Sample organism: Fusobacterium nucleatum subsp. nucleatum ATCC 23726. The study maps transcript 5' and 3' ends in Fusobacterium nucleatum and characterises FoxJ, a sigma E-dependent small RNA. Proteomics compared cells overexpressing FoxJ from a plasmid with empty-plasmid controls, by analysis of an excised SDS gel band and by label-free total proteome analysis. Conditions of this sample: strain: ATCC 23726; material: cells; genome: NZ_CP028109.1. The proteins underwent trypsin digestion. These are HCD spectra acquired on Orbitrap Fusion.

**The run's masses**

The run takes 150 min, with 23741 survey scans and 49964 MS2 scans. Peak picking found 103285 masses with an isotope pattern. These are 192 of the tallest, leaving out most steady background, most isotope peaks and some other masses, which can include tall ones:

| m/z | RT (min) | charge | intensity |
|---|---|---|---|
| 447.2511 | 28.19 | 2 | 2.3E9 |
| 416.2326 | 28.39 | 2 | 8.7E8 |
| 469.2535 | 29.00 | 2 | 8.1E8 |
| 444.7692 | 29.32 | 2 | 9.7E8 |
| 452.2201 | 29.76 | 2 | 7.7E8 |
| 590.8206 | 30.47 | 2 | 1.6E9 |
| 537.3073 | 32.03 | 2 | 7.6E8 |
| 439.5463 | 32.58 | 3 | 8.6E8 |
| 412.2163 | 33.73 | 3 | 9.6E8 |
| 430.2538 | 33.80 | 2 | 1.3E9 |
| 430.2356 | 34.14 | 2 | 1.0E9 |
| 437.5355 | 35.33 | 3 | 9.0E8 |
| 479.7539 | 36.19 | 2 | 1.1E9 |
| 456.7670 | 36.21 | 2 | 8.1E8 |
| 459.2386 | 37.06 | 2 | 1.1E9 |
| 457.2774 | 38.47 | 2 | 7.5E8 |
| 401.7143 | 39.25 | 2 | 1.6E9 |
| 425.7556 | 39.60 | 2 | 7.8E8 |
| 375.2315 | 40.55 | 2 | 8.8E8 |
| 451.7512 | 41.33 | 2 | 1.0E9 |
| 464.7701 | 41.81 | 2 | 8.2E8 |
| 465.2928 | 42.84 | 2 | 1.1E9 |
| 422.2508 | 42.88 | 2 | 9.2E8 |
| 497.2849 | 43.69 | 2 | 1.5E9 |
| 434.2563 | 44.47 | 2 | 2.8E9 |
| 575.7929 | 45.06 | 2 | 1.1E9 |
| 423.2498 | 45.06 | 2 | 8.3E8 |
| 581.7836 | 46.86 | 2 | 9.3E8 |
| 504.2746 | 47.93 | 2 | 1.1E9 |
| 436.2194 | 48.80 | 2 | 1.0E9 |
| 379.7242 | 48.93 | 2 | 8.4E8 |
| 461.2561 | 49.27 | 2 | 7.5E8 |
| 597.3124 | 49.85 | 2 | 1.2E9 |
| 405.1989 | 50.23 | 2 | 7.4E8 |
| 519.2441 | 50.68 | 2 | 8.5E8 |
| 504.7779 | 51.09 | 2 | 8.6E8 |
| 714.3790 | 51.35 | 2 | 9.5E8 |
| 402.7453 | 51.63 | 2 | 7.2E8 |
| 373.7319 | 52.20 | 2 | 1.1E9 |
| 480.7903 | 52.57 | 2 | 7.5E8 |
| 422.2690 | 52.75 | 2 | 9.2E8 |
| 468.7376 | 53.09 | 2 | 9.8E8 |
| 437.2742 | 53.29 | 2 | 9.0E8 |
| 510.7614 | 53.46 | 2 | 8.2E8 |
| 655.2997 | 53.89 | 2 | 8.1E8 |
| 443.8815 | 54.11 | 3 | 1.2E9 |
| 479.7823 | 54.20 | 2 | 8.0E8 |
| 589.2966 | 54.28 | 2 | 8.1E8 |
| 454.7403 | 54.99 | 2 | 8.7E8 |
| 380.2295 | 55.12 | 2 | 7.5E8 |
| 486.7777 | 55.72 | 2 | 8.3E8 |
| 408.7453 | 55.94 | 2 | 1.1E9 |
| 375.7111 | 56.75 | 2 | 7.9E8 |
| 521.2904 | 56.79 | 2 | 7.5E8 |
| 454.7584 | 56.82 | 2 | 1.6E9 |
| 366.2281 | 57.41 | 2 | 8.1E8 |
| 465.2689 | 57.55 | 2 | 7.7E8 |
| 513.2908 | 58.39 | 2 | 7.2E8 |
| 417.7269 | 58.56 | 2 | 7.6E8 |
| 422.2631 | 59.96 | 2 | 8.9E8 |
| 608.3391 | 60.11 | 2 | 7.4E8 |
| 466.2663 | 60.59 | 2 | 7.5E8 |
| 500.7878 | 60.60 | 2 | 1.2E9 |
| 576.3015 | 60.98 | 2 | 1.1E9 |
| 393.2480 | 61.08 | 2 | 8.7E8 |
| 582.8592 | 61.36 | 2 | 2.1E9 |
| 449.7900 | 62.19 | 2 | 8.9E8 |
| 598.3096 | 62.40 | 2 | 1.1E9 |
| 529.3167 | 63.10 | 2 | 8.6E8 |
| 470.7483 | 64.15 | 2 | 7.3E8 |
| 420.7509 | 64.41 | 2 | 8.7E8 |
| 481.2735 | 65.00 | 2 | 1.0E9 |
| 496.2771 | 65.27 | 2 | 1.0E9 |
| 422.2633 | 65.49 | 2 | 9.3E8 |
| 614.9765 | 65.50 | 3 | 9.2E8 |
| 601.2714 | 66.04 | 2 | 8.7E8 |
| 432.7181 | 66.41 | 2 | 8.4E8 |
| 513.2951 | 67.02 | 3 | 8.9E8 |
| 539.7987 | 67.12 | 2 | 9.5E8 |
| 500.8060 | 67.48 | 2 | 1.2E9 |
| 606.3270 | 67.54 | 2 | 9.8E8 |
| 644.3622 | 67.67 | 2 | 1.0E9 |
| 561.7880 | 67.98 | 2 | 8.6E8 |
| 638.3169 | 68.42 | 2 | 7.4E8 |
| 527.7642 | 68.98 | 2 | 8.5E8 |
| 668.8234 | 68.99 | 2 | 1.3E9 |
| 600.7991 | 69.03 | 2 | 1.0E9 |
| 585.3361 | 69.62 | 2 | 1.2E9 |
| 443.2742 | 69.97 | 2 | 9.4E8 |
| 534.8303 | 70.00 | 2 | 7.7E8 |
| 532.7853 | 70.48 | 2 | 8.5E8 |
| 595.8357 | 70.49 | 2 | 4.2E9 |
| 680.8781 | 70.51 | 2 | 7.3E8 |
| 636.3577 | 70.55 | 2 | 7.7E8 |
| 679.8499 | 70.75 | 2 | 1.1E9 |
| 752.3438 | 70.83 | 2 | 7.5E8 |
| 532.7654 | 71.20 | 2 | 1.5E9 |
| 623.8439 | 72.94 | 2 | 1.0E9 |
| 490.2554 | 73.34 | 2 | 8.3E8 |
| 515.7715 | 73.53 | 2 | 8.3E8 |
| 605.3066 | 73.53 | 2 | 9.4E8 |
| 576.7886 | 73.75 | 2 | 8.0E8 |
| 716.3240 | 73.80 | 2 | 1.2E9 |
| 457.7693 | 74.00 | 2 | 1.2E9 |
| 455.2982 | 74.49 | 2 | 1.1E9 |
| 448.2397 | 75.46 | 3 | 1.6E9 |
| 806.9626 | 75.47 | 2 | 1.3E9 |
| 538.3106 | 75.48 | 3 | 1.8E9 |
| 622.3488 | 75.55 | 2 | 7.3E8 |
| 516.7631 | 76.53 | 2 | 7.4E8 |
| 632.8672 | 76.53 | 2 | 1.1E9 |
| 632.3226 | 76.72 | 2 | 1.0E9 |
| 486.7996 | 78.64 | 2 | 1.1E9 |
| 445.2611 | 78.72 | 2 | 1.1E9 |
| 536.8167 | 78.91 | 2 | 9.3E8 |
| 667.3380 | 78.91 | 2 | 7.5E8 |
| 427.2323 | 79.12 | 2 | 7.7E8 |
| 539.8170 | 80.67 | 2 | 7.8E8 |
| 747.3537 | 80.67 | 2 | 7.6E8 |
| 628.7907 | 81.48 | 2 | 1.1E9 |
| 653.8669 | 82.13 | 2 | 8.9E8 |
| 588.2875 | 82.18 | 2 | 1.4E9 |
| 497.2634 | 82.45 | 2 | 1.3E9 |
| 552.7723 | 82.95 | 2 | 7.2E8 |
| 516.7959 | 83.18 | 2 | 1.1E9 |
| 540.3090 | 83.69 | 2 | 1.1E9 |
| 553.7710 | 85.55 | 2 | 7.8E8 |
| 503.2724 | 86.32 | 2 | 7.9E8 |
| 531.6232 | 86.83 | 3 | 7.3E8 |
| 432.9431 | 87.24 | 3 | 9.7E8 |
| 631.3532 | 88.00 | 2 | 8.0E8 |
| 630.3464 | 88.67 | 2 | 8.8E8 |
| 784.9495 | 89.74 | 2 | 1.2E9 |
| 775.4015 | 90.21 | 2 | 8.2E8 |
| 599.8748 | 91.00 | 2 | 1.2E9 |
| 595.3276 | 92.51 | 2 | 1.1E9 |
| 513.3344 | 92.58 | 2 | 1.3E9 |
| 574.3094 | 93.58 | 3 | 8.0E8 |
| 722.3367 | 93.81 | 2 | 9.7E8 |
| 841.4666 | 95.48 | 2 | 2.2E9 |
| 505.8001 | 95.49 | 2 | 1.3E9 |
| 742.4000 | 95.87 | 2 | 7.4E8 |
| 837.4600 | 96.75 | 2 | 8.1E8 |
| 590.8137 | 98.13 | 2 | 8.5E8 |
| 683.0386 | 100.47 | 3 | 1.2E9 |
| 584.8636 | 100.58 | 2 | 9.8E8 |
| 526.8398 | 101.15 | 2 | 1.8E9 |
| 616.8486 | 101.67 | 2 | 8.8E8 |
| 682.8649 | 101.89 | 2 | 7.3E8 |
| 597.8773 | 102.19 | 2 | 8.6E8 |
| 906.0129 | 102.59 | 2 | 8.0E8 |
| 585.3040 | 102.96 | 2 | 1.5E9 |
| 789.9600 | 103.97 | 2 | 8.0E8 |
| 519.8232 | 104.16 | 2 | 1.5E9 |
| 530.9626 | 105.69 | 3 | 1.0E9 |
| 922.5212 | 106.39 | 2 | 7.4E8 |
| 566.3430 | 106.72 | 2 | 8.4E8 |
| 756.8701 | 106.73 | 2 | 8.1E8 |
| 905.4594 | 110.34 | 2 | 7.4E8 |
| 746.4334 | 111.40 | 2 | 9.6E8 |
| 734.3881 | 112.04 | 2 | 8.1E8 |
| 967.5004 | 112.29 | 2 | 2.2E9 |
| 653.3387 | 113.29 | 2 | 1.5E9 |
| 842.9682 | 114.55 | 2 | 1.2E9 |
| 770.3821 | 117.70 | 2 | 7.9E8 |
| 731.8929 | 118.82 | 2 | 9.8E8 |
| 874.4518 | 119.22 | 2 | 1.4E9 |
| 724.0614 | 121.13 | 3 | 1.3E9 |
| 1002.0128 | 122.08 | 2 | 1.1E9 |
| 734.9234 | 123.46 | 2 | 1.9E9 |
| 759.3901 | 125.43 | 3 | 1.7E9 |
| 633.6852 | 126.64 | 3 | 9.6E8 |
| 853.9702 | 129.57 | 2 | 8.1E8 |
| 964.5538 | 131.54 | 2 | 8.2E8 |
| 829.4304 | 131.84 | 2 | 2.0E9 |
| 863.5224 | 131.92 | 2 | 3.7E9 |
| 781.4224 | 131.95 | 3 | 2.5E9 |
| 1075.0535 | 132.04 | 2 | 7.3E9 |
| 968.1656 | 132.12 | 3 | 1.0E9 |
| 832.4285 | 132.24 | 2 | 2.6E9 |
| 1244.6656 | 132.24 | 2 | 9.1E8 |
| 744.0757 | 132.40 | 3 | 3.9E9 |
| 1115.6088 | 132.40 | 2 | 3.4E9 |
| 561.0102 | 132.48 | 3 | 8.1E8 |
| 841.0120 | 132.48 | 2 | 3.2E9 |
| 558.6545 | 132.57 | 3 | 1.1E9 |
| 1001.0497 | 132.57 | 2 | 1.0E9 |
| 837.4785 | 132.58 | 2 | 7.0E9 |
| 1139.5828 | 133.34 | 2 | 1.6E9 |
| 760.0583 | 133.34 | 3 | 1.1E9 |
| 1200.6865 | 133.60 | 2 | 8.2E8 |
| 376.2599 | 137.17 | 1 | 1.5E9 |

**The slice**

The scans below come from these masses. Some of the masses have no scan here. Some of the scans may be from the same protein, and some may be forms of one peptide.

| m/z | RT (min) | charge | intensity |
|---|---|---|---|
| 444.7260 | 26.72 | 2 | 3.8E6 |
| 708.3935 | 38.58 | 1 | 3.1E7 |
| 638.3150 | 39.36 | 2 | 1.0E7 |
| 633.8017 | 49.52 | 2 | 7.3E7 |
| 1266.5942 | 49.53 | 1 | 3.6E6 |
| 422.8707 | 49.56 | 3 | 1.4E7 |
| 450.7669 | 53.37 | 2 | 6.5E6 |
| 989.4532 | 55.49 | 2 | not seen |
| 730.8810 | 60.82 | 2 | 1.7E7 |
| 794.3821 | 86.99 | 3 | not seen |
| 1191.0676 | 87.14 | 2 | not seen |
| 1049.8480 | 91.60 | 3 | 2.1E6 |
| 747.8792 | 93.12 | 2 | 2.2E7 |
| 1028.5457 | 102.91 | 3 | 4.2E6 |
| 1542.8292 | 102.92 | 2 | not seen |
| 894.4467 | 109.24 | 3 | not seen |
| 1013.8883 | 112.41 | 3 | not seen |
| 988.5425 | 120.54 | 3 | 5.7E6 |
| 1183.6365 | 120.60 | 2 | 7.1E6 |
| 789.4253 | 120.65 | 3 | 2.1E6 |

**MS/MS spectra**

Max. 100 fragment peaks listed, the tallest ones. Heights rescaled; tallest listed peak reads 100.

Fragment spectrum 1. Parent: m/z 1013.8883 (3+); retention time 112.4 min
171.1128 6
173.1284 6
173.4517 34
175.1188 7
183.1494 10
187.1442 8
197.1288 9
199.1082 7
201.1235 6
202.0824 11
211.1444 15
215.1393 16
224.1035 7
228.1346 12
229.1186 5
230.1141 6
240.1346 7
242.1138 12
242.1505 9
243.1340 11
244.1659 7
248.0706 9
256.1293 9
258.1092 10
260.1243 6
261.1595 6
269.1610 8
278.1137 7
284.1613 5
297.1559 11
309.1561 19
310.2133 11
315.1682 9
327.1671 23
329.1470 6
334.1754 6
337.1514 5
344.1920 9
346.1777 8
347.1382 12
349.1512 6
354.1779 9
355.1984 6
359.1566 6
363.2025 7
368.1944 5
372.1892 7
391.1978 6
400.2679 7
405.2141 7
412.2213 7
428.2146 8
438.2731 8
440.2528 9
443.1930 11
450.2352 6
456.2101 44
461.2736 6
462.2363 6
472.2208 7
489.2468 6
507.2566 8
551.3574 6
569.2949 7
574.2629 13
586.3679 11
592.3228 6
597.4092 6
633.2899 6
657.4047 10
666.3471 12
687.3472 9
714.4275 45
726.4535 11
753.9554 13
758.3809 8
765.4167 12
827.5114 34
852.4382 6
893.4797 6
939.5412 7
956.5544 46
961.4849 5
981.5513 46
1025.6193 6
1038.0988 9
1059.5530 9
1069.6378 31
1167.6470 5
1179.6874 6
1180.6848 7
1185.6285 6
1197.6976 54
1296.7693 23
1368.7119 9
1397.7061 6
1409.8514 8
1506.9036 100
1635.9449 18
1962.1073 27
Peptide call: GGSLGYGIASTLPTQEPIVQIELGASVRPK at M+1
Probability correct: 99%
Could also be: none in contention
Peak labels:
  171.1128 internal LG
  173.1284 internal SL-CO
  183.1494 internal LP-CO
  187.1442 internal TL-CO
  197.1288 internal TL-H2O
  199.1082 internal PT
  201.1235 internal SL
  202.0824 b3
  211.1444 internal LP
  215.1393 internal TL
  228.1346 internal VQ
  230.1141 internal TQ
  242.1138 internal AST-H2O
  242.1505 internal QI
  243.1340 internal IE
  244.1659 y2
  258.1092 internal QE
  260.1243 internal AST
  278.1137 internal GYG
  297.1559 b4-H2O
  309.1561 internal PTQ-H2O
  310.2133 internal PIV
  315.1682 b4
  327.1671 internal PTQ
  334.1754 internal LGY
  344.1920 a5
  354.1779 b5-H2O
  359.1566 internal TQE
  372.1892 b5
  391.1978 internal LGYG
  400.2679 y3
  405.2141 internal YGIA
  438.2731 internal PIVQ
  440.2528 internal LPTQ
  456.2101 internal PTQE
  551.3574 internal PIVQI
  574.2629 b7-H2O
  586.3679 y5
  657.4047 y6
  666.3471 internal PTQEPI
  687.3472 b8-H2O
  714.4275 y7
  753.9554 y14++
  758.3809 b9-H2O
  827.5114 y8
  956.5544 y9
  981.5513 y18++
  1038.0988 y19++
  1059.5530 b12-H2O
  1069.6378 y10
  1167.6470 y22++
  1179.6874 y11-H2O
  1180.6848 y11-H2O M+1
  1197.6976 y11
  1296.7693 y12
  1409.8514 y13
  1506.9036 y14
  1635.9449 y15
  1962.1073 y18

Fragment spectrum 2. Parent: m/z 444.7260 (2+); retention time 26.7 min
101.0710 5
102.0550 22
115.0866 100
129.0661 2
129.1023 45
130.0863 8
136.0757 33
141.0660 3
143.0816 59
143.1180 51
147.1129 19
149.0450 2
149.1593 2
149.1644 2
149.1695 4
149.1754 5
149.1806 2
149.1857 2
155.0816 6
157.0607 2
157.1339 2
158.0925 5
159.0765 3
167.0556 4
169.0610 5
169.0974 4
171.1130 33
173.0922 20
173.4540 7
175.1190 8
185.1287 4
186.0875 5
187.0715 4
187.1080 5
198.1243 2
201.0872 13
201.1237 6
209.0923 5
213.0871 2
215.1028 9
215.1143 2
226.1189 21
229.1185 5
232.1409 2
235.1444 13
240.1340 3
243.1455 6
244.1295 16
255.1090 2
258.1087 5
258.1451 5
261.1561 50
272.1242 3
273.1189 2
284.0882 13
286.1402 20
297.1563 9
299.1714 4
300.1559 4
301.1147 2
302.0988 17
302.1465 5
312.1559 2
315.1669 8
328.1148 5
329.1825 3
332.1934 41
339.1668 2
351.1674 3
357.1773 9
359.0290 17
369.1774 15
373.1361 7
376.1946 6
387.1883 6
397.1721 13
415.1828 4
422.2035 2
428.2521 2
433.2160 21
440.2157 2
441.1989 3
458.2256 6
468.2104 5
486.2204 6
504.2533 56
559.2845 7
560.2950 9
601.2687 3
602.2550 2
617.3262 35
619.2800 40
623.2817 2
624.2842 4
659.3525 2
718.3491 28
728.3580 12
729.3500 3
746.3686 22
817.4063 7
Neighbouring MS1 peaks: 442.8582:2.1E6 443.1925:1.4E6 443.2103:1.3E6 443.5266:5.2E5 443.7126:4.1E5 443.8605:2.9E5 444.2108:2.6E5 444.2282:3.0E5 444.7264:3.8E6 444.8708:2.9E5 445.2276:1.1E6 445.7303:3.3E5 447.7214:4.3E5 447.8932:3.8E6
Peptide call: AAEGDLANK
Probability correct: 99%
Could also be: none in contention
Peak labels:
  102.0550 Imm-E
  115.0866 a2
  129.1023 y1-H2O
  130.0863 y1-NH3
  143.0816 b2
  147.1129 y1
  243.1455 y2-H2O
  244.1295 a3
  258.1087 internal AEG
  261.1561 y2
  272.1242 b3
  284.0882 internal EGD-H2O
  286.1402 internal GDL
  299.1714 internal LAN
  300.1559 internal DLA
  302.0988 internal EGD
  315.1669 y3-NH3
  332.1934 y3
  357.1773 internal GDLA
  373.1361 internal AEGD
  415.1828 internal EGDL
  428.2521 y4-NH3
  617.3262 y6
  728.3580 y7-H2O
  746.3686 y7
  817.4063 y8
Likely also present: AVVDAGGSGR, charge 2, m/z 444.73; its peaks: b2 171.1130, y1 175.1190, y2 232.1409, y4 376.1946, y5 433.2160, y6 504.2533, y7 619.2800, y8 718.3491

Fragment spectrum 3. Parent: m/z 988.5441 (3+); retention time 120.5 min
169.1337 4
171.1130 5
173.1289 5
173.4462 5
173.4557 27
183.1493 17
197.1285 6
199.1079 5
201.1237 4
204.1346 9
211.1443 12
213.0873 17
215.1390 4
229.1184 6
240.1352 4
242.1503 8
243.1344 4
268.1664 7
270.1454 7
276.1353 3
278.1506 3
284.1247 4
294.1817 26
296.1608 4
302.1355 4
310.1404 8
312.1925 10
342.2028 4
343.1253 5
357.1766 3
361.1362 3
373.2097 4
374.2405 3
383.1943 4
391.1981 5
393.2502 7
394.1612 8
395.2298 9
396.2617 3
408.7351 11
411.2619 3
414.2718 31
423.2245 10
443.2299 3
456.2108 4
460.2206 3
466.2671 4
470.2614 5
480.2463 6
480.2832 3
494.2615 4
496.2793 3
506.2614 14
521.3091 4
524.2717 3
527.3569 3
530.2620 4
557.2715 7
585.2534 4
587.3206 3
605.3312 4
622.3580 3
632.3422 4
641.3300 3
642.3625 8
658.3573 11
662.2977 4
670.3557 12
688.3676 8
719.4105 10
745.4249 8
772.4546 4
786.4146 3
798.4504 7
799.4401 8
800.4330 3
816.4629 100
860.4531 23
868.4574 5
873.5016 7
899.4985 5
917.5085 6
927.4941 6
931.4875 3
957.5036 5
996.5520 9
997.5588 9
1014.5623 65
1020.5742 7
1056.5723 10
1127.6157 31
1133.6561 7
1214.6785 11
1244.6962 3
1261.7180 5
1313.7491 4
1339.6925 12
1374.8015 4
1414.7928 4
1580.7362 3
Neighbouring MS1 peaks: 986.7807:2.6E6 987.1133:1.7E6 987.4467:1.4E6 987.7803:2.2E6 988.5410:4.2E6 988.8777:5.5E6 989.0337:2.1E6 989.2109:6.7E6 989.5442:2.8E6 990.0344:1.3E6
Peptide call: IDIQKFDPVAPDPITVSLPTPPTFNIK
Probability correct: 99%
Could also be: none in contention
Peak labels:
  169.1337 internal PV-CO
  171.1130 internal VA
  183.1493 internal PI-CO
  197.1285 internal PV
  199.1079 internal PT
  201.1237 a2
  211.1443 internal PI
  213.0873 internal DP
  215.1390 internal IT
  229.1184 b2
  242.1503 internal IQ
  268.1664 internal PVA
  278.1506 internal PTP-H2O
  284.1247 internal APD
  294.1817 internal PIT-H2O
  296.1608 internal PTP
  310.1404 internal PDP
  312.1925 internal PIT
  342.2028 b3
  357.1766 internal DIQ
  374.2405 y3
  383.1943 internal DPVA
  391.1981 internal KFD
  408.7351 y7++
  411.2619 internal PITV
  423.2245 internal PDPI
  443.2299 internal PPTF
  460.2206 internal PTFN
  470.2614 b4
  480.2463 internal PVAPD
  494.2615 internal PTPPT
  521.3091 y4
  524.2717 internal PDPIT
  557.2715 internal PPTFN
  605.3312 y5-NH3
  622.3580 y5
  641.3300 internal PTPPTF
  670.3557 b12++
  719.4105 y6
  745.4249 b6
  798.4504 y7-H2O
  799.4401 y7-NH3
  816.4629 y7
  860.4531 b7
  899.4985 y8-H2O
  917.5085 y8
  957.5036 b8
  996.5520 y9-H2O
  997.5588 y9-H2O M+1
  1014.5623 y9
  1056.5723 b9
  1127.6157 b10
  1214.6785 y11
  1313.7491 y12
  1339.6925 b12
  1414.7928 y13

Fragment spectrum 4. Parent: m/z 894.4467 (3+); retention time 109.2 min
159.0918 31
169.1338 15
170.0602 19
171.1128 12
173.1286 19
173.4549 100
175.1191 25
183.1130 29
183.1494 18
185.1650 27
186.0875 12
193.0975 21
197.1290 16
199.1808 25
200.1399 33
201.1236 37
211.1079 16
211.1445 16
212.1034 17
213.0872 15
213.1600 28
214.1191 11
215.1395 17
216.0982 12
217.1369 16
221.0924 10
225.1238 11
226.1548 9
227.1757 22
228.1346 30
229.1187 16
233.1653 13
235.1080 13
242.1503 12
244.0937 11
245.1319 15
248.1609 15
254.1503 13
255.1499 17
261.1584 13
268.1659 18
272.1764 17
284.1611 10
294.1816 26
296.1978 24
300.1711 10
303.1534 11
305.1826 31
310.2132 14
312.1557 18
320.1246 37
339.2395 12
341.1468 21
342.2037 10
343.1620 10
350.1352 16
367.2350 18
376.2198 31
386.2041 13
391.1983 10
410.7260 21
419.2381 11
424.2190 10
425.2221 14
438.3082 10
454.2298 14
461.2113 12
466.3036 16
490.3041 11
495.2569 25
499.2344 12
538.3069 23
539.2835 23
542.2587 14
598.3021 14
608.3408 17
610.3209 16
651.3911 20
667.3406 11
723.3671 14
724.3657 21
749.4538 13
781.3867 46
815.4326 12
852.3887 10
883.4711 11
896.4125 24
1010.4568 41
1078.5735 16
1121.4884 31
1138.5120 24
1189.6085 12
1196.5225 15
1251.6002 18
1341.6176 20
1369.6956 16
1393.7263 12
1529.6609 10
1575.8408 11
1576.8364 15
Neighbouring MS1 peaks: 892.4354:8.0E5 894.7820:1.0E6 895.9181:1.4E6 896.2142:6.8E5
Peptide call: ATVNMVGPLVVGYEIQNDGGGAYAGTK
Probability correct: 99%
Could also be: none in contention
Peak labels:
  186.0875 internal GGA
  248.1609 y2
  254.1503 b3-H2O
  268.1659 internal GPL
  305.1826 y3
  310.2132 internal PLV
  350.1352 internal GYE
  367.2350 internal VGPL
  376.2198 y4
  386.2041 b4
  391.1983 y9++
  466.3036 internal PLVVG
  499.2344 b5-H2O
  539.2835 y5
  598.3021 b6-H2O
  610.3209 y6
  667.3406 y7
  724.3657 y8
  781.3867 y9
  883.4711 b9
  896.4125 y10
  1010.4568 y11
  1121.4884 y12-NH3
  1138.5120 y12
  1251.6002 y13

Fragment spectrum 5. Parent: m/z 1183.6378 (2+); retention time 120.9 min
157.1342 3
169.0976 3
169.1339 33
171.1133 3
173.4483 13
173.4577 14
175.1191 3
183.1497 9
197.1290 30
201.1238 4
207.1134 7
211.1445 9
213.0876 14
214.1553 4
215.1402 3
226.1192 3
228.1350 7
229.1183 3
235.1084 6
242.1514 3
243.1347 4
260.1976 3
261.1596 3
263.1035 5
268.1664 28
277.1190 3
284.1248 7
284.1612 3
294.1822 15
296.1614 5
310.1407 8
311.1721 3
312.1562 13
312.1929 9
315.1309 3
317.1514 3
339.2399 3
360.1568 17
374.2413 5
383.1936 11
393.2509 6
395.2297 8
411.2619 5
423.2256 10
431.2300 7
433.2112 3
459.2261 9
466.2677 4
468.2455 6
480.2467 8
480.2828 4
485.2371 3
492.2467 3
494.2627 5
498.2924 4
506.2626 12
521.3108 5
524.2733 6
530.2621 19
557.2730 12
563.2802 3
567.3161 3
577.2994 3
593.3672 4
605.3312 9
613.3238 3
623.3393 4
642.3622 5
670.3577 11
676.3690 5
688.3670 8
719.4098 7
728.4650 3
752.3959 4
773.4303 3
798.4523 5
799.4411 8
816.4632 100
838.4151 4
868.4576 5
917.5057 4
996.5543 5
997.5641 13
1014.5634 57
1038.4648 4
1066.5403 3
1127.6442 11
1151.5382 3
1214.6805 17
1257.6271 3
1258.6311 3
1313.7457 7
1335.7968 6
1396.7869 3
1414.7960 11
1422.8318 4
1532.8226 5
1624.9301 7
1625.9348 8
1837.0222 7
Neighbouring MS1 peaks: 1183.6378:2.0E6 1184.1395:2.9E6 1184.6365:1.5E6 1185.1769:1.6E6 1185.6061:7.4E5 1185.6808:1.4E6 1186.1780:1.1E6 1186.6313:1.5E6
Compared with scan 3, this peptide measures about 597.35 Da lighter. The peaks in common include that scan's y4, y6, y7, y8, y9, y11, y12 and y13. Moved by the same mass: that scan's b7 to 263.1035 (b2 here), b8 to 360.1568 (b3 here), b9 to 459.2261 (b4 here), b10 to 530.2621 (b5 here).
Peptide call: FDPVAPDPITVSLPTPPTFNIK
Probability correct: 99%
Could also be: none in contention
Peak labels:
  235.1084 a2
  260.1976 y2
  263.1035 b2
  268.1664 internal PVA
  284.1248 internal APD
  294.1822 internal PIT-H2O
  296.1614 internal PTP
  310.1407 internal PDP
  312.1562 internal DPV
  312.1929 internal PIT
  360.1568 b3
  374.2413 y3
  383.1936 internal DPVA
  411.2619 internal PITV
  423.2256 internal PDPI
  431.2300 a4
  459.2261 b4
  480.2467 internal PVAPD
  494.2627 internal PTPPT
  498.2924 internal PITVS
  521.3108 y4
  524.2733 internal PDPIT
  530.2621 b5
  557.2730 internal PPTFN
  577.2994 internal PVAPDP
  605.3312 y5-NH3
  623.3393 internal PDPITV
  670.3577 internal PPTFNI
  719.4098 y6
  798.4523 y7-H2O
  799.4411 y7-NH3
  816.4632 y7
  917.5057 y8
  996.5543 y9-H2O
  1014.5634 y9
  1127.6442 y10
  1214.6805 y11
  1313.7457 y12
  1396.7869 y13-H2O
  1414.7960 y13
  1624.9301 y15
  1625.9348 y15 M+1
  1837.0222 y17

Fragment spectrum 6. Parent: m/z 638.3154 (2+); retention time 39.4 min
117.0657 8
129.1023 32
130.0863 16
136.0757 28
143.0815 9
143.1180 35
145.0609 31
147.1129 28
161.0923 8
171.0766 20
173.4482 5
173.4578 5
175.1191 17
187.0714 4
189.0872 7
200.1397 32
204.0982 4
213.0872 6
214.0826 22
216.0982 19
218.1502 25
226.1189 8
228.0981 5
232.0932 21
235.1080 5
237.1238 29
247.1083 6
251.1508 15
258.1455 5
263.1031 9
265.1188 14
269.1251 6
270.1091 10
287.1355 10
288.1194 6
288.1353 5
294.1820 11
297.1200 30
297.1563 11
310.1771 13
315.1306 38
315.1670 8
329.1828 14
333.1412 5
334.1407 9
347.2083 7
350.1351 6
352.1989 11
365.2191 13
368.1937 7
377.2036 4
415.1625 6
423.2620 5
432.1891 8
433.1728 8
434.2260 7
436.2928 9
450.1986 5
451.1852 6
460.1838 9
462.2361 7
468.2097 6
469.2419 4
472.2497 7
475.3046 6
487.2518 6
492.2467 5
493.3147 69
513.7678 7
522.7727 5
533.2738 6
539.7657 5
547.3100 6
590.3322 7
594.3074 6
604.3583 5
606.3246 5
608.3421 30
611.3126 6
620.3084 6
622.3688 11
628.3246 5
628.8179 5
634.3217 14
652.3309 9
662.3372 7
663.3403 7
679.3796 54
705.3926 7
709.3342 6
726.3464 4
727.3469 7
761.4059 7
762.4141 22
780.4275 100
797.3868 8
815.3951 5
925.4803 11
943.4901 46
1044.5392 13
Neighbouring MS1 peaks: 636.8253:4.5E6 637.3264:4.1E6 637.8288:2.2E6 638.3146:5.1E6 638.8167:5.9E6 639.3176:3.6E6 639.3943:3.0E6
Peptide call: SGSTYTADGK(+14.02)FK
Probability correct: 90%
Could also be: none in contention
Peak labels:
  117.0657 a2
  129.1023 y1-H2O
  130.0863 y1-NH3
  136.0757 Imm-Y
  145.0609 b2
  147.1129 y1
  161.0923 internal ST-CO
  171.0766 internal ST-H2O
  187.0714 internal AD
  189.0872 internal ST
  200.1397 internal GK(+14.02)
  204.0982 a3
  214.0826 b3-H2O
  232.0932 b3
  237.1238 internal TY-CO
  247.1083 internal TY-H2O
  265.1188 internal TY
  270.1091 internal TAD-H2O
  288.1194 internal TAD
  294.1820 y2
  315.1306 b4-H2O
  315.1670 internal DGK(+14.02)
  333.1412 b4
  347.2083 internal GK(+14.02)F
  436.2928 y3
  451.1852 internal YTAD
  462.2361 internal DGK(+14.02)F
  472.2497 y8++
  475.3046 y4-H2O
  493.3147 y4
  513.7678 y9-H2O++
  522.7727 y9++
  590.3322 y5-H2O
  608.3421 y5
  679.3796 y6
  762.4141 y7-H2O
  780.4275 y7
  925.4803 y8-H2O
  943.4901 y8
  1044.5392 y9

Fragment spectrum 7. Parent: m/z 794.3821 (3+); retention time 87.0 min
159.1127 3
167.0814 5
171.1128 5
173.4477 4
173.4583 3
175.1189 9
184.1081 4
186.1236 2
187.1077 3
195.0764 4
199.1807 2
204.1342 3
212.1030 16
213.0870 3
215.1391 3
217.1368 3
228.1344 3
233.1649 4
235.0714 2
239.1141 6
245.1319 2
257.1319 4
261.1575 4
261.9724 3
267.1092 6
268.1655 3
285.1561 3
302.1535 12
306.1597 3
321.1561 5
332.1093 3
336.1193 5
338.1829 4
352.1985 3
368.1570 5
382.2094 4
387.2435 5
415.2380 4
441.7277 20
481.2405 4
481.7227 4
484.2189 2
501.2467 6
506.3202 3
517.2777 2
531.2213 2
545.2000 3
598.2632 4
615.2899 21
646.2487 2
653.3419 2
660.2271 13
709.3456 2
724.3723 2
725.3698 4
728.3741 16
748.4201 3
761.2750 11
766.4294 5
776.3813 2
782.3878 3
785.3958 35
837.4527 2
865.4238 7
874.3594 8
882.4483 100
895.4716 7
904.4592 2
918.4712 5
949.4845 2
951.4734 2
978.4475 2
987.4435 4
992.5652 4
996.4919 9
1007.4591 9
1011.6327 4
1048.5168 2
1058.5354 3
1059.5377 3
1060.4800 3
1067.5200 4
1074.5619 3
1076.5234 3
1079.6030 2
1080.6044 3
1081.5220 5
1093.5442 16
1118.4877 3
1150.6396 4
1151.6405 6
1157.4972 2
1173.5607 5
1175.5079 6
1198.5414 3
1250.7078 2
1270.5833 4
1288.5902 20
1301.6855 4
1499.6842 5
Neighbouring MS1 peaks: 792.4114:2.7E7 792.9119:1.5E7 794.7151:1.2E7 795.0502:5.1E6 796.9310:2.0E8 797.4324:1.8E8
Peptide call: IGMILTHEYDDPNPGINYYR
Probability correct: 99%
Could also be: none in contention
Peak labels:
  171.1128 b2
  175.1189 y1
  184.1081 internal PN-CO
  212.1030 internal PN
  213.0870 internal DP
  215.1391 internal LT
  217.1368 internal MI-CO
  228.1344 internal IN
  239.1141 internal TH
  245.1319 internal MI
  267.1092 internal HE
  268.1655 internal PGI
  285.1561 internal GIN
  302.1535 b3
  321.1561 y2-NH3
  338.1829 y2
  352.1985 internal LTH
  368.1570 internal THE
  382.2094 internal NPGI
  387.2435 a4
  415.2380 b4
  441.7277 y7++
  481.2405 internal LTHE
  484.2189 y3-NH3
  501.2467 y3
  531.2213 internal THEY
  545.2000 internal HEYD
  598.2632 y4-NH3
  615.2899 y4
  728.3741 y5
  748.4201 b7-H2O
  766.4294 b7
  785.3958 y6
  865.4238 y7-NH3
  882.4483 y7
  895.4716 b8
  996.4919 y8
  1058.5354 b9
  1059.5377 b9 M+1
  1076.5234 y9-NH3
  1093.5442 y9
  1173.5607 b10
  1270.5833 b11-H2O
  1288.5902 b11
  1499.6842 b13

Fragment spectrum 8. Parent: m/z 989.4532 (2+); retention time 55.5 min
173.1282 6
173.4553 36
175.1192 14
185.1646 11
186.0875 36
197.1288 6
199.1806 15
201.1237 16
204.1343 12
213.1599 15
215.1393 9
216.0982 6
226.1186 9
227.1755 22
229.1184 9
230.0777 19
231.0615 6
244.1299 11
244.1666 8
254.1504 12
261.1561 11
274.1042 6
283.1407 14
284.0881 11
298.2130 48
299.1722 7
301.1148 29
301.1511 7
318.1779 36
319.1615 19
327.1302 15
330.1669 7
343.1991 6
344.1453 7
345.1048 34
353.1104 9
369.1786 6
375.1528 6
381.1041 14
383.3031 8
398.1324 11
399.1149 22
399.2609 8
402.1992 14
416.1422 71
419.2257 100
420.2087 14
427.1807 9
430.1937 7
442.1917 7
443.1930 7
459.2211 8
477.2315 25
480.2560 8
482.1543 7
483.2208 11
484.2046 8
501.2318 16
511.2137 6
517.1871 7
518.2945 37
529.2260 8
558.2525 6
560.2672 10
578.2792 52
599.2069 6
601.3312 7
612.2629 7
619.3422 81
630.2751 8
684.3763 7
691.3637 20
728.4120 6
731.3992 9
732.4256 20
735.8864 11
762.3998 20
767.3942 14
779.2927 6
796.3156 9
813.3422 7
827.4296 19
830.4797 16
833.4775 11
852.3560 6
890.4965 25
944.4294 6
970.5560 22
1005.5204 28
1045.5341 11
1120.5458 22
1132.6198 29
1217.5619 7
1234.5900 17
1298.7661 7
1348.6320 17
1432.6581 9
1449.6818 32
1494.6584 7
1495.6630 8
Peptide call: ANDDITNNDDGTITVTGNK
Probability correct: 99%
Could also be: none in contention
Peak labels:
  173.1282 internal TV-CO
  186.0875 b2
  197.1288 internal IT-H2O
  201.1237 internal TV
  215.1393 internal IT
  216.0982 internal TN
  229.1184 internal DI
  230.0777 internal ND
  231.0615 internal DD
  244.1299 y2-NH3
  261.1561 y2
  274.1042 internal DGT
  284.0881 b3-NH3
  301.1148 b3
  301.1511 y3-NH3
  318.1779 y3
  330.1669 internal DIT
  344.1453 internal DDI
  345.1048 internal NDD
  398.1324 b4-H2O
  399.1149 b4-NH3
  402.1992 y4-NH3
  416.1422 b4
  419.2257 y4
  501.2318 a5
  511.2137 b5-H2O
  518.2945 y5
  529.2260 b5
  601.3312 y6-H2O
  612.2629 b6-H2O
  619.3422 y6
  630.2751 b6
  732.4256 y7
  833.4775 y8
  890.4965 y9
  1005.5204 y10
  1120.5458 y11
  1217.5619 y12-NH3
  1234.5900 y12
  1348.6320 y13
  1432.6581 y14-NH3
  1449.6818 y14

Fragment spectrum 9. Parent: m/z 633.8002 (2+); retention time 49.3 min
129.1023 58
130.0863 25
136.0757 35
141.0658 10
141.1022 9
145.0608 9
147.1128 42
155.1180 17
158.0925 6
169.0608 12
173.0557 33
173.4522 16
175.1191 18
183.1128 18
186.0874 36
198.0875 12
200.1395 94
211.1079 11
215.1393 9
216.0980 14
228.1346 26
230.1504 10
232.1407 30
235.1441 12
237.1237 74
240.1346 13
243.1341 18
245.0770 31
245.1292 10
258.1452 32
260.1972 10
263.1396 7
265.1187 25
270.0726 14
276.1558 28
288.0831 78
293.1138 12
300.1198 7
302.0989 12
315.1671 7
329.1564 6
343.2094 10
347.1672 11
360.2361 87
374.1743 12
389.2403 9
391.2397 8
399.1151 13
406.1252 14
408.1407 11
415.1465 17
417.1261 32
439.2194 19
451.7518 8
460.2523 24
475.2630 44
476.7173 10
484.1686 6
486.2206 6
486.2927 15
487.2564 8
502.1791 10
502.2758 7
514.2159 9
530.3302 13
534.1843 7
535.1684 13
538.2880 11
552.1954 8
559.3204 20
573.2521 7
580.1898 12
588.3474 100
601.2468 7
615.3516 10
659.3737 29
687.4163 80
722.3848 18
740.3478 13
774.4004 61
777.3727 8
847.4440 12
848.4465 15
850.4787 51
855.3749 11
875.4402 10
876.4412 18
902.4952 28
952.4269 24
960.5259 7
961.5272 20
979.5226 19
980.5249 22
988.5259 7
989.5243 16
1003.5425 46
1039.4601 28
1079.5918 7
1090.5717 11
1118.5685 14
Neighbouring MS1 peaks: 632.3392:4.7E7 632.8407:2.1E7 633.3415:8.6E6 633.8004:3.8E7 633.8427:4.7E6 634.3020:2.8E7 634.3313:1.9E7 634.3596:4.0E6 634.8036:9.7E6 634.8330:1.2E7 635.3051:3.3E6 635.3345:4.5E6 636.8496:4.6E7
Peptide call: NISPDSDVYEK
Probability correct: 90%
Could also be: none in contention
Peak labels:
  129.1023 y1-H2O
  130.0863 y1-NH3
  136.0757 Imm-Y
  147.1128 y1
  200.1395 a2
  211.1079 b2-NH3
  228.1346 b2
  258.1452 y2-H2O
  276.1558 y2
  315.1671 b3
  439.2194 y3
  476.7173 y8++
  538.2880 y4
  740.3478 y6
  855.3749 y7
  952.4269 y8
  1039.4601 y9
Likely also present: TYTKDEILER, charge 2, m/z 634.33; its peaks: y1 175.1191, b2 265.1187, y4 530.3302, y5 659.3737, y6 774.4004, y7 902.4952, y8 1003.5425

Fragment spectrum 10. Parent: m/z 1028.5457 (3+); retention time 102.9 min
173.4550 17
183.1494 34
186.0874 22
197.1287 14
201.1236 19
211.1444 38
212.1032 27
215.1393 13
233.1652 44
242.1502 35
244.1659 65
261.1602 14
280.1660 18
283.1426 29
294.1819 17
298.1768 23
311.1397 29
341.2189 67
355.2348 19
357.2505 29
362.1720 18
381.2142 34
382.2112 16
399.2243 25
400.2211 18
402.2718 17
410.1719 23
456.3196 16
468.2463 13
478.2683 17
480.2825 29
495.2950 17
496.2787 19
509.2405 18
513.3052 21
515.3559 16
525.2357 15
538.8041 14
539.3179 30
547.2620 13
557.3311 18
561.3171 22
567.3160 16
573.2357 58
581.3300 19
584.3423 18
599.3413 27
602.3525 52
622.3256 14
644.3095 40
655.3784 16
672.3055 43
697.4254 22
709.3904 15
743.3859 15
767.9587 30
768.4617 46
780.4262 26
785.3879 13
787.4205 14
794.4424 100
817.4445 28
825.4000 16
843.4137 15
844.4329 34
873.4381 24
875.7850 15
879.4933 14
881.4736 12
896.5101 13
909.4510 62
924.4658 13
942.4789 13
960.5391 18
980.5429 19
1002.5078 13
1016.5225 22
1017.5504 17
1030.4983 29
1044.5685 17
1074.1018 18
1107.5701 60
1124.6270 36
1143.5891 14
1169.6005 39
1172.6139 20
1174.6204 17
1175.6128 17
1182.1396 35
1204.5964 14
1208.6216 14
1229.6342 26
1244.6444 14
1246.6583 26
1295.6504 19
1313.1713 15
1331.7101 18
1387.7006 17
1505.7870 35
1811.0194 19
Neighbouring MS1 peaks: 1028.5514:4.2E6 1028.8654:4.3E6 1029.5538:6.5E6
Peptide call: SPITVTPPSITVNAVTPLSTPTDPSAPTPPK
Probability correct: 90%
Could also be: none in contention
Peak labels:
  244.1659 y2
  261.1602 y5-H2O++
  280.1660 b3-H2O
  298.1768 b3
  341.2189 y3
  381.2142 b4-H2O
  399.2243 b4
  480.2825 b5-H2O
  496.2787 internal PPSIT
  539.3179 y5
  581.3300 b6-H2O
  599.3413 b6
  794.4424 y8
  1107.5701 y11
  1208.6216 y12
  1295.6504 y13
  1505.7870 y15

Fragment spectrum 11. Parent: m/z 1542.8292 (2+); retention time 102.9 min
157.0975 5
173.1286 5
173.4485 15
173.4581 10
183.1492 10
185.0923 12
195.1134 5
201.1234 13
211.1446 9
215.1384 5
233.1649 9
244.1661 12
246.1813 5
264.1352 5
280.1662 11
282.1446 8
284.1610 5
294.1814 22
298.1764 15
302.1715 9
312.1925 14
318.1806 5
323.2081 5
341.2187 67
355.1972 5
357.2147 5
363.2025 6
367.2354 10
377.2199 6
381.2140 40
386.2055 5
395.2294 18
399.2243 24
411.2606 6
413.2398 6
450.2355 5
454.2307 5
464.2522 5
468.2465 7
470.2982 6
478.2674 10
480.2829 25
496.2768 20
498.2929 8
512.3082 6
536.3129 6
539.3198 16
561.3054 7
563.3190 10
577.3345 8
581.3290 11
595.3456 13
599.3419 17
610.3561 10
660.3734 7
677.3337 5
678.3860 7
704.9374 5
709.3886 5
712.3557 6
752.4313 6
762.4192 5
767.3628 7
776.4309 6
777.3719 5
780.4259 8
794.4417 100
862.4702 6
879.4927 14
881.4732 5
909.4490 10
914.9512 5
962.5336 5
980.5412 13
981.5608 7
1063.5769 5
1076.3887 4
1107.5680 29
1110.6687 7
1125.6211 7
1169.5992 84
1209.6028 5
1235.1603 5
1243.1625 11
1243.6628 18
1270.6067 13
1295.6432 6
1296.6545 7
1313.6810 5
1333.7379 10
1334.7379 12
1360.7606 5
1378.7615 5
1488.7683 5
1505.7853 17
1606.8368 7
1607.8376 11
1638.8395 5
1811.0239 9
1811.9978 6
Peptide call: SPITVTPPSITVNAVTPLSTPTDPSAPTPPK at M+1
Probability correct: 98%
Could also be: none in contention
Peak labels:
  157.0975 a2
  173.1286 internal TV-CO
  183.1492 internal PI-CO
  185.0923 b2
  195.1134 internal PP
  201.1234 internal TV
  211.1446 internal PI
  215.1384 internal IT
  244.1661 y2
  264.1352 internal PPS-H2O
  280.1662 b3-H2O
  282.1446 internal PPS
  284.1610 internal TVT-H2O
  294.1814 internal PIT-H2O
  298.1764 b3
  302.1715 internal TVT
  312.1925 internal PIT
  323.2081 y3-H2O
  341.2187 y3
  381.2140 b4-H2O
  386.2055 internal TVNA
  395.2294 internal VTPP
  399.2243 b4
  411.2606 internal PITV
  454.2307 internal PSAPT
  470.2982 a5
  480.2829 b5-H2O
  496.2768 internal PPSIT
  498.2929 b5
  512.3082 internal PITVT
  539.3198 y5
  581.3290 b6-H2O
  595.3456 internal PPSITV
  599.3419 b6
  610.3561 y6
  678.3860 b7-H2O
  776.4309 y8-H2O
  794.4417 y8
  862.4702 b9-H2O
  1107.5680 y11
  1243.1625 y25++
  1243.6628 y25++ M+1
  1295.6432 y13
  1296.6545 y13 M+1
  1360.7606 b14-H2O
  1378.7615 b14
  1488.7683 y15-NH3
  1505.7853 y15
  1606.8368 y16
  1607.8376 y16 M+1

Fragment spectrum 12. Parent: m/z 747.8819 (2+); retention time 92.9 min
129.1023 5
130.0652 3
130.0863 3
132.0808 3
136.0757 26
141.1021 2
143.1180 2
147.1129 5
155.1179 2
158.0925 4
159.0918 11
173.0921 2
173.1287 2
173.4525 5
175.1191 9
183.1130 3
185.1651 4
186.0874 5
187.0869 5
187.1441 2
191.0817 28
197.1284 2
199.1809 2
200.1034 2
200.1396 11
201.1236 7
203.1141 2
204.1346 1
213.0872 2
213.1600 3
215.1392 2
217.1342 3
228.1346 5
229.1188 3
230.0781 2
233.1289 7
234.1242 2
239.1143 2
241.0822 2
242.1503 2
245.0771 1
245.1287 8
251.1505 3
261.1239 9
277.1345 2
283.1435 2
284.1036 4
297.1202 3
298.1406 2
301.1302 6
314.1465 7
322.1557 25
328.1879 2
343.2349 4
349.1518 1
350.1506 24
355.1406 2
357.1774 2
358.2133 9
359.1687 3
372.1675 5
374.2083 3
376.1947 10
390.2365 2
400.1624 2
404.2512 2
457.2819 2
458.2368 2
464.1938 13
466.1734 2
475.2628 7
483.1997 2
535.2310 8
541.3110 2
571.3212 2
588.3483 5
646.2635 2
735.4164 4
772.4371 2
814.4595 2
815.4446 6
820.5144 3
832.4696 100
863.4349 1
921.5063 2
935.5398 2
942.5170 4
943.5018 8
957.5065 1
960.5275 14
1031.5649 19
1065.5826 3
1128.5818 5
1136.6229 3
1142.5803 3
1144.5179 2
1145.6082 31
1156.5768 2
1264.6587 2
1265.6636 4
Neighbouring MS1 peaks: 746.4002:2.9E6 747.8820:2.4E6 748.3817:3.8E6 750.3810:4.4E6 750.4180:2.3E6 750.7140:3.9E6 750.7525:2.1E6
Peptide call: YWNAQPFLVGGSR
Probability correct: 99%
Could also be: none in contention
Peak labels:
  136.0757 Imm-Y
  158.0925 y1-NH3
  159.0918 Imm-W
  175.1191 y1
  185.1651 internal LV-CO
  186.0874 internal NA
  200.1034 internal AQ
  213.1600 internal LV
  217.1342 internal PF-CO
  245.1287 internal PF
  301.1302 internal WN
  314.1465 internal NAQ
  322.1557 a2
  350.1506 b2
  358.2133 internal PFL
  359.1687 y4-NH3
  372.1675 internal WNA
  376.1947 y4
  457.2819 internal PFLV
  458.2368 y5-NH3
  464.1938 b3
  475.2628 y5
  535.2310 b4
  571.3212 y6-NH3
  588.3483 y6
  646.2635 b5-NH3
  735.4164 y7
  814.4595 y8-H2O
  815.4446 y8-NH3
  832.4696 y8
  942.5170 y9-H2O
  943.5018 y9-NH3
  960.5275 y9
  1031.5649 y10
  1128.5818 y11-NH3
  1145.6082 y11

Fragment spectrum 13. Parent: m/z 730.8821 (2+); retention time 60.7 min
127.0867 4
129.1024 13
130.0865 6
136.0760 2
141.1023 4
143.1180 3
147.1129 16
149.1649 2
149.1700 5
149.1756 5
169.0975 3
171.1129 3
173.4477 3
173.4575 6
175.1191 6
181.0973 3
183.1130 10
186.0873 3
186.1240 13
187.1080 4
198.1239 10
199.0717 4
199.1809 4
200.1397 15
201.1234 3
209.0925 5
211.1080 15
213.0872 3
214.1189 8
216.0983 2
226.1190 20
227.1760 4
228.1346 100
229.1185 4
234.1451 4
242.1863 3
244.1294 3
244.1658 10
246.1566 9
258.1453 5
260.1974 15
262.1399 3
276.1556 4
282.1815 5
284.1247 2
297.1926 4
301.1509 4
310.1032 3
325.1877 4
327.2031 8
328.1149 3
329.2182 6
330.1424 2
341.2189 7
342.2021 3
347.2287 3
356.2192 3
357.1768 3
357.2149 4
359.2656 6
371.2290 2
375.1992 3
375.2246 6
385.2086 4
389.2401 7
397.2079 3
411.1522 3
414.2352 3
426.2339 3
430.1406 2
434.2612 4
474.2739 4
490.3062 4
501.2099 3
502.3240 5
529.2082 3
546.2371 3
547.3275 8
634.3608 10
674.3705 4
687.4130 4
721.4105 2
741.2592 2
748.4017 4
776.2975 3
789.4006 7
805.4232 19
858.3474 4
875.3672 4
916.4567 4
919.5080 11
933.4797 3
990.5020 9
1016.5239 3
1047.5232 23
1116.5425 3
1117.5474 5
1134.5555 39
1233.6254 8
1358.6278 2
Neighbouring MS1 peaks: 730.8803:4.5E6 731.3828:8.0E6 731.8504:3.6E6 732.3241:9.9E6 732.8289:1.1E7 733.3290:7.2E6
Peptide call: INVSGGQGNSGMVLK
Probability correct: 99%
Could also be: none in contention
Peak labels:
  129.1024 y1-H2O
  130.0865 y1-NH3
  147.1129 y1
  169.0975 internal VS-H2O
  186.0873 internal GQ
  186.1240 internal NV-CO
  187.1080 internal VS
  200.1397 a2
  211.1080 b2-NH3
  214.1189 internal NV
  226.1190 internal VSG-H2O
  228.1346 b2
  242.1863 y2-H2O
  244.1294 internal VSG
  260.1974 y2
  301.1509 internal NVS
  327.2031 b3
  330.1424 internal SGGQ
  359.2656 y3
  397.2079 b4-NH3
  414.2352 b4
  490.3062 y4
  547.3275 y5
  634.3608 y6
  748.4017 y7
  805.4232 y8
  916.4567 y9-NH3
  933.4797 y9
  990.5020 y10
  1047.5232 y11
  1116.5425 y12-H2O
  1134.5555 y12
  1233.6254 y13

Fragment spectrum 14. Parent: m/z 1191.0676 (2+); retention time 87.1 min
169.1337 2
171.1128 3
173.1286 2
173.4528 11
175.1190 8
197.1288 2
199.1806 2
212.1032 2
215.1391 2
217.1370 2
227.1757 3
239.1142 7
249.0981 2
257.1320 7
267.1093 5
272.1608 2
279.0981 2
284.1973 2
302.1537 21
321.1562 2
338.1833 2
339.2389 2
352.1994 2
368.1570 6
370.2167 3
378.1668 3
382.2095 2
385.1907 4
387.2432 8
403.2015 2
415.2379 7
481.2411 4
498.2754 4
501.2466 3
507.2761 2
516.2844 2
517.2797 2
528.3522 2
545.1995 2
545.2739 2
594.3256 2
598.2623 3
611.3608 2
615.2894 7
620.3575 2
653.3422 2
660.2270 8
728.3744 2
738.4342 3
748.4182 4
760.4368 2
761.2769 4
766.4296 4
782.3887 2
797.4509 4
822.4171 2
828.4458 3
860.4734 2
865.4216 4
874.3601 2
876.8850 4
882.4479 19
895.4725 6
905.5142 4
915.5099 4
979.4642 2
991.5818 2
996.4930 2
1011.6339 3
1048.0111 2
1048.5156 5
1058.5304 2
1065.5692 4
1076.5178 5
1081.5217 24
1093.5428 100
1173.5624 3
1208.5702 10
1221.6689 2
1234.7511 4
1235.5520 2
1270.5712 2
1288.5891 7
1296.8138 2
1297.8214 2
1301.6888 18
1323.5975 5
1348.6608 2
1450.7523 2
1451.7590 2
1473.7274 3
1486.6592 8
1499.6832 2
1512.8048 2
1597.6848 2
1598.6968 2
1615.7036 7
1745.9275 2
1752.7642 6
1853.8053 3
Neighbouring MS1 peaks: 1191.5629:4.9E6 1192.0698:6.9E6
Same neutral mass as scan 7, in a different charge state and at about the same time. Recurring here: scan 7's y1, y2, y3, y4, y5, y7, y8 and y9.
Peptide call: IGMILTHEYDDPNPGINYYR
Probability correct: 99%
Could also be: none in contention
Peak labels:
  171.1128 b2
  175.1190 y1
  197.1288 internal LT-H2O
  199.1806 internal IL-CO
  212.1032 internal PN
  215.1391 internal LT
  227.1757 internal IL
  239.1142 internal TH
  249.0981 internal HE-H2O
  267.1093 internal HE
  279.0981 internal YD
  302.1537 b3
  321.1562 y2-NH3
  338.1833 y2
  352.1994 internal LTH
  368.1570 internal THE
  382.2095 internal NPGI
  387.2432 a4
  415.2379 b4
  481.2411 internal LTHE
  501.2466 y3
  545.1995 internal HEYD
  545.2739 internal PGINY
  598.2623 y4-NH3
  611.3608 b6-H2O
  615.2894 y4
  728.3744 y5
  738.4342 a7
  748.4182 b7-H2O
  766.4296 b7
  865.4216 y7-NH3
  876.8850 y14++
  882.4479 y7
  895.4725 b8
  979.4642 y8-NH3
  996.4930 y8
  1058.5304 b9
  1076.5178 y9-NH3
  1093.5428 y9
  1173.5624 b10
  1208.5702 y10
  1270.5712 b11-H2O
  1288.5891 b11
  1323.5975 y11
  1486.6592 y12
  1499.6832 b13
  1597.6848 y13-H2O
  1598.6968 y13-H2O M+1
  1615.7036 y13
  1752.7642 y14
  1853.8053 y15

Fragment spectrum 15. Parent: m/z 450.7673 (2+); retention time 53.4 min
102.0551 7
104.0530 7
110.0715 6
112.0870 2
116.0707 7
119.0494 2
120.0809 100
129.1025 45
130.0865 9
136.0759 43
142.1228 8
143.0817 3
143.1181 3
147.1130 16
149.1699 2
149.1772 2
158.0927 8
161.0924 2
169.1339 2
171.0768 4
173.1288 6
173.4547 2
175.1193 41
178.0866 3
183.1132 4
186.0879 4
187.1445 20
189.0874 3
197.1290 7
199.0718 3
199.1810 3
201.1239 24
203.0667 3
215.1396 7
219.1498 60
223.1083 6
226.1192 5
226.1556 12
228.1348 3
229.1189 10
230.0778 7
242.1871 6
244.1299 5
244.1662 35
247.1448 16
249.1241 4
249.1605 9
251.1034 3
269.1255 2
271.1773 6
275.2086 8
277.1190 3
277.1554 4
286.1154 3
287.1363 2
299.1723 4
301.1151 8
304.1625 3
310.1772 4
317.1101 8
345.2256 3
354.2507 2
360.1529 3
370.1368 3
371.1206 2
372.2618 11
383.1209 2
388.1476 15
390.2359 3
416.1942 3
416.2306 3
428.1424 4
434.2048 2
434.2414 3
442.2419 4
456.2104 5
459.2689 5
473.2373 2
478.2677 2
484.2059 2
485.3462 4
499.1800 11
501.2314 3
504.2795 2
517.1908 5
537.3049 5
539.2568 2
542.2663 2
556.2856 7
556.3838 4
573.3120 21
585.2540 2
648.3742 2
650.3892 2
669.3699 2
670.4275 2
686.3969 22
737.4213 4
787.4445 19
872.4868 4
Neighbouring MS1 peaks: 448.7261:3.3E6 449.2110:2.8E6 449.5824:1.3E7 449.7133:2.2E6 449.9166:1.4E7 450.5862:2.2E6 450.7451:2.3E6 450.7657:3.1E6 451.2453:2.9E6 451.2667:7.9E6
Peptide call: ITINNGLR
Probability correct: 99%
Could also be: none in contention
Peak labels:
  112.0870 Imm-R-NH3
  158.0927 y1-NH3
  175.1193 y1
  187.1445 a2
  197.1290 b2-H2O
  215.1396 b2
  271.1773 y2-NH3
  286.1154 internal NNG
  345.2256 y3
  442.2419 y4-NH3
  459.2689 y4
  556.2856 y5-NH3
  573.3120 y5
  669.3699 y6-NH3
  686.3969 y6
  787.4445 y7
Likely also present: VFVESDNALKPK, charge 3, m/z 449.58; its peaks: y1 147.1130, y2 244.1662, b2 247.1448, y3 372.2618, y4 485.3462, y5 556.3838, y6 670.4275, y8 872.4868

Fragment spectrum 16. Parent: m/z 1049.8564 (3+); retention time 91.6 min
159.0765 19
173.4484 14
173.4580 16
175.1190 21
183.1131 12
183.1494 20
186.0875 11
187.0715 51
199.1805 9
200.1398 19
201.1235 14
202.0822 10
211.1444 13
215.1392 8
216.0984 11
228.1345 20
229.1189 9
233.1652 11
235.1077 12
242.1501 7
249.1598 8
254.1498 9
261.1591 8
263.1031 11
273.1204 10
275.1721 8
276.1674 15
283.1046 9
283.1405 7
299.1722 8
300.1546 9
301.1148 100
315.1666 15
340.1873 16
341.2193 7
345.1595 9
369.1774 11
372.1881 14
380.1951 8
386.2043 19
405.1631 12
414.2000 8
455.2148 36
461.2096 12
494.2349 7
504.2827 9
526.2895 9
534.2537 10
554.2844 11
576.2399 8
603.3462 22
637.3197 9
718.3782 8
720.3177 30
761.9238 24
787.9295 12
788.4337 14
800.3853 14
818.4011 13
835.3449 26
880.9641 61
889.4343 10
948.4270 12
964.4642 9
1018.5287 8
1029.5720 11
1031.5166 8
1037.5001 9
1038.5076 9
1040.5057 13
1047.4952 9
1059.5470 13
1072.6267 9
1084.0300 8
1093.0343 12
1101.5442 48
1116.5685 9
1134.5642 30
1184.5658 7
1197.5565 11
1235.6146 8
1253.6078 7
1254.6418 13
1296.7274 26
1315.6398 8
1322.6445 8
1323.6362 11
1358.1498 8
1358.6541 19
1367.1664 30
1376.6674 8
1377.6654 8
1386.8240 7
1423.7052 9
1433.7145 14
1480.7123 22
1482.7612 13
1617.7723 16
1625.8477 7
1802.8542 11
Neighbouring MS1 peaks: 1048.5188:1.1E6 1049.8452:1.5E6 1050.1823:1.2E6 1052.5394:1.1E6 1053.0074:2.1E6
Peptide call: NSIGIQVYAPPANNPNTVIHVIN(+0.98)GESGDGAK
Probability correct: 90%
Could also be: none in contention
Peak labels:
  200.1398 y2-H2O
  201.1235 y2-NH3
  202.0822 b2
  275.1721 y3
  315.1666 b3
  372.1881 b4
  534.2537 y6
  720.3177 y8
  835.3449 y9
  948.4270 y10
  1047.4952 y11
  1093.0343 y22-NH3++
  1101.5442 y22++
  1184.5658 y12
  1323.6362 y26-NH3++

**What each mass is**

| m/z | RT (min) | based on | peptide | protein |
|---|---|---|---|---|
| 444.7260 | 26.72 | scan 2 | AAEGDLANK | Autotransporter domain-containing protein (A0ABN5J2N5) |
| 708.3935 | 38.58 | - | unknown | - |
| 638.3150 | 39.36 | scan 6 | SGSTYTADGK(+14.02)FK | Autotransporter domain-containing protein (A0ABN5J2N5) |
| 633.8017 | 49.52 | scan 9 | NISPDSDVYEK | Autotransporter domain-containing protein (A0ABN5J2N5) |
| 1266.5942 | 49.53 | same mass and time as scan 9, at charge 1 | NISPDSDVYEK | Autotransporter domain-containing protein (A0ABN5J2N5) |
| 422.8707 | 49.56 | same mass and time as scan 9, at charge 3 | NISPDSDVYEK | Autotransporter domain-containing protein (A0ABN5J2N5) |
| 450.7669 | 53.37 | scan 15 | ITINNGLR | Autotransporter domain-containing protein (A0ABN5J2N5) |
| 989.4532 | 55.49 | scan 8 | ANDDITNNDDGTITVTGNK | Autotransporter domain-containing protein (A0ABN5J2N5) |
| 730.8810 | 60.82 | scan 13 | INVSGGQGNSGMVLK | Autotransporter domain-containing protein (A0ABN5J2N5) |
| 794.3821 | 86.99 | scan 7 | IGMILTHEYDDPNPGINYYR | Autotransporter domain-containing protein (A0ABN5J2N5) |
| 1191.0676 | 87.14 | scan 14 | IGMILTHEYDDPNPGINYYR | Autotransporter domain-containing protein (A0ABN5J2N5) |
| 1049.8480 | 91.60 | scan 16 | NSIGIQVYAPPANNPNTVIHVIN(+0.98)GESGDGAK | Autotransporter domain-containing protein (A0ABN5J2N5) |
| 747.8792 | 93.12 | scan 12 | YWNAQPFLVGGSR | Autotransporter domain-containing protein (A0ABN5J2N5) |
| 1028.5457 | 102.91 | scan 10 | SPITVTPPSITVNAVTPLSTPTDPSAPTPPK | Autotransporter domain-containing protein (A0ABN5J2N5) |
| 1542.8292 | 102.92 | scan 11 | SPITVTPPSITVNAVTPLSTPTDPSAPTPPK at M+1 | Autotransporter domain-containing protein (A0ABN5J2N5) |
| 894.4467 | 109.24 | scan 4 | ATVNMVGPLVVGYEIQNDGGGAYAGTK | Autotransporter domain-containing protein (A0ABN5J2N5) |
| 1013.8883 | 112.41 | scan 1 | GGSLGYGIASTLPTQEPIVQIELGASVRPK at M+1 | Autotransporter domain-containing protein (A0ABN5J2N5) |
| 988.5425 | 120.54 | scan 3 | IDIQKFDPVAPDPITVSLPTPPTFNIK | Autotransporter domain-containing protein (A0ABN5J2N5) |
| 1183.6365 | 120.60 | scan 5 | FDPVAPDPITVSLPTPPTFNIK | Autotransporter domain-containing protein (A0ABN5J2N5) |
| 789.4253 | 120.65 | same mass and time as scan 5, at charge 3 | FDPVAPDPITVSLPTPPTFNIK | Autotransporter domain-containing protein (A0ABN5J2N5) |

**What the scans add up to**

- Scans 1, 2, 3, 4, 5, 6, 7, 8, 9, 10, 11, 12, 13, 14, 15 and 16: 14 peptides of Autotransporter domain-containing protein (C7Y58_02630, A0ABN5J2N5). These scans cover residues 153-163, 185-214, 219-276, 377-385, 389-401, 418-444, 525-544, 557-587, 665-679, 682-700, 729-736 and 917-928 of its 2429 residues.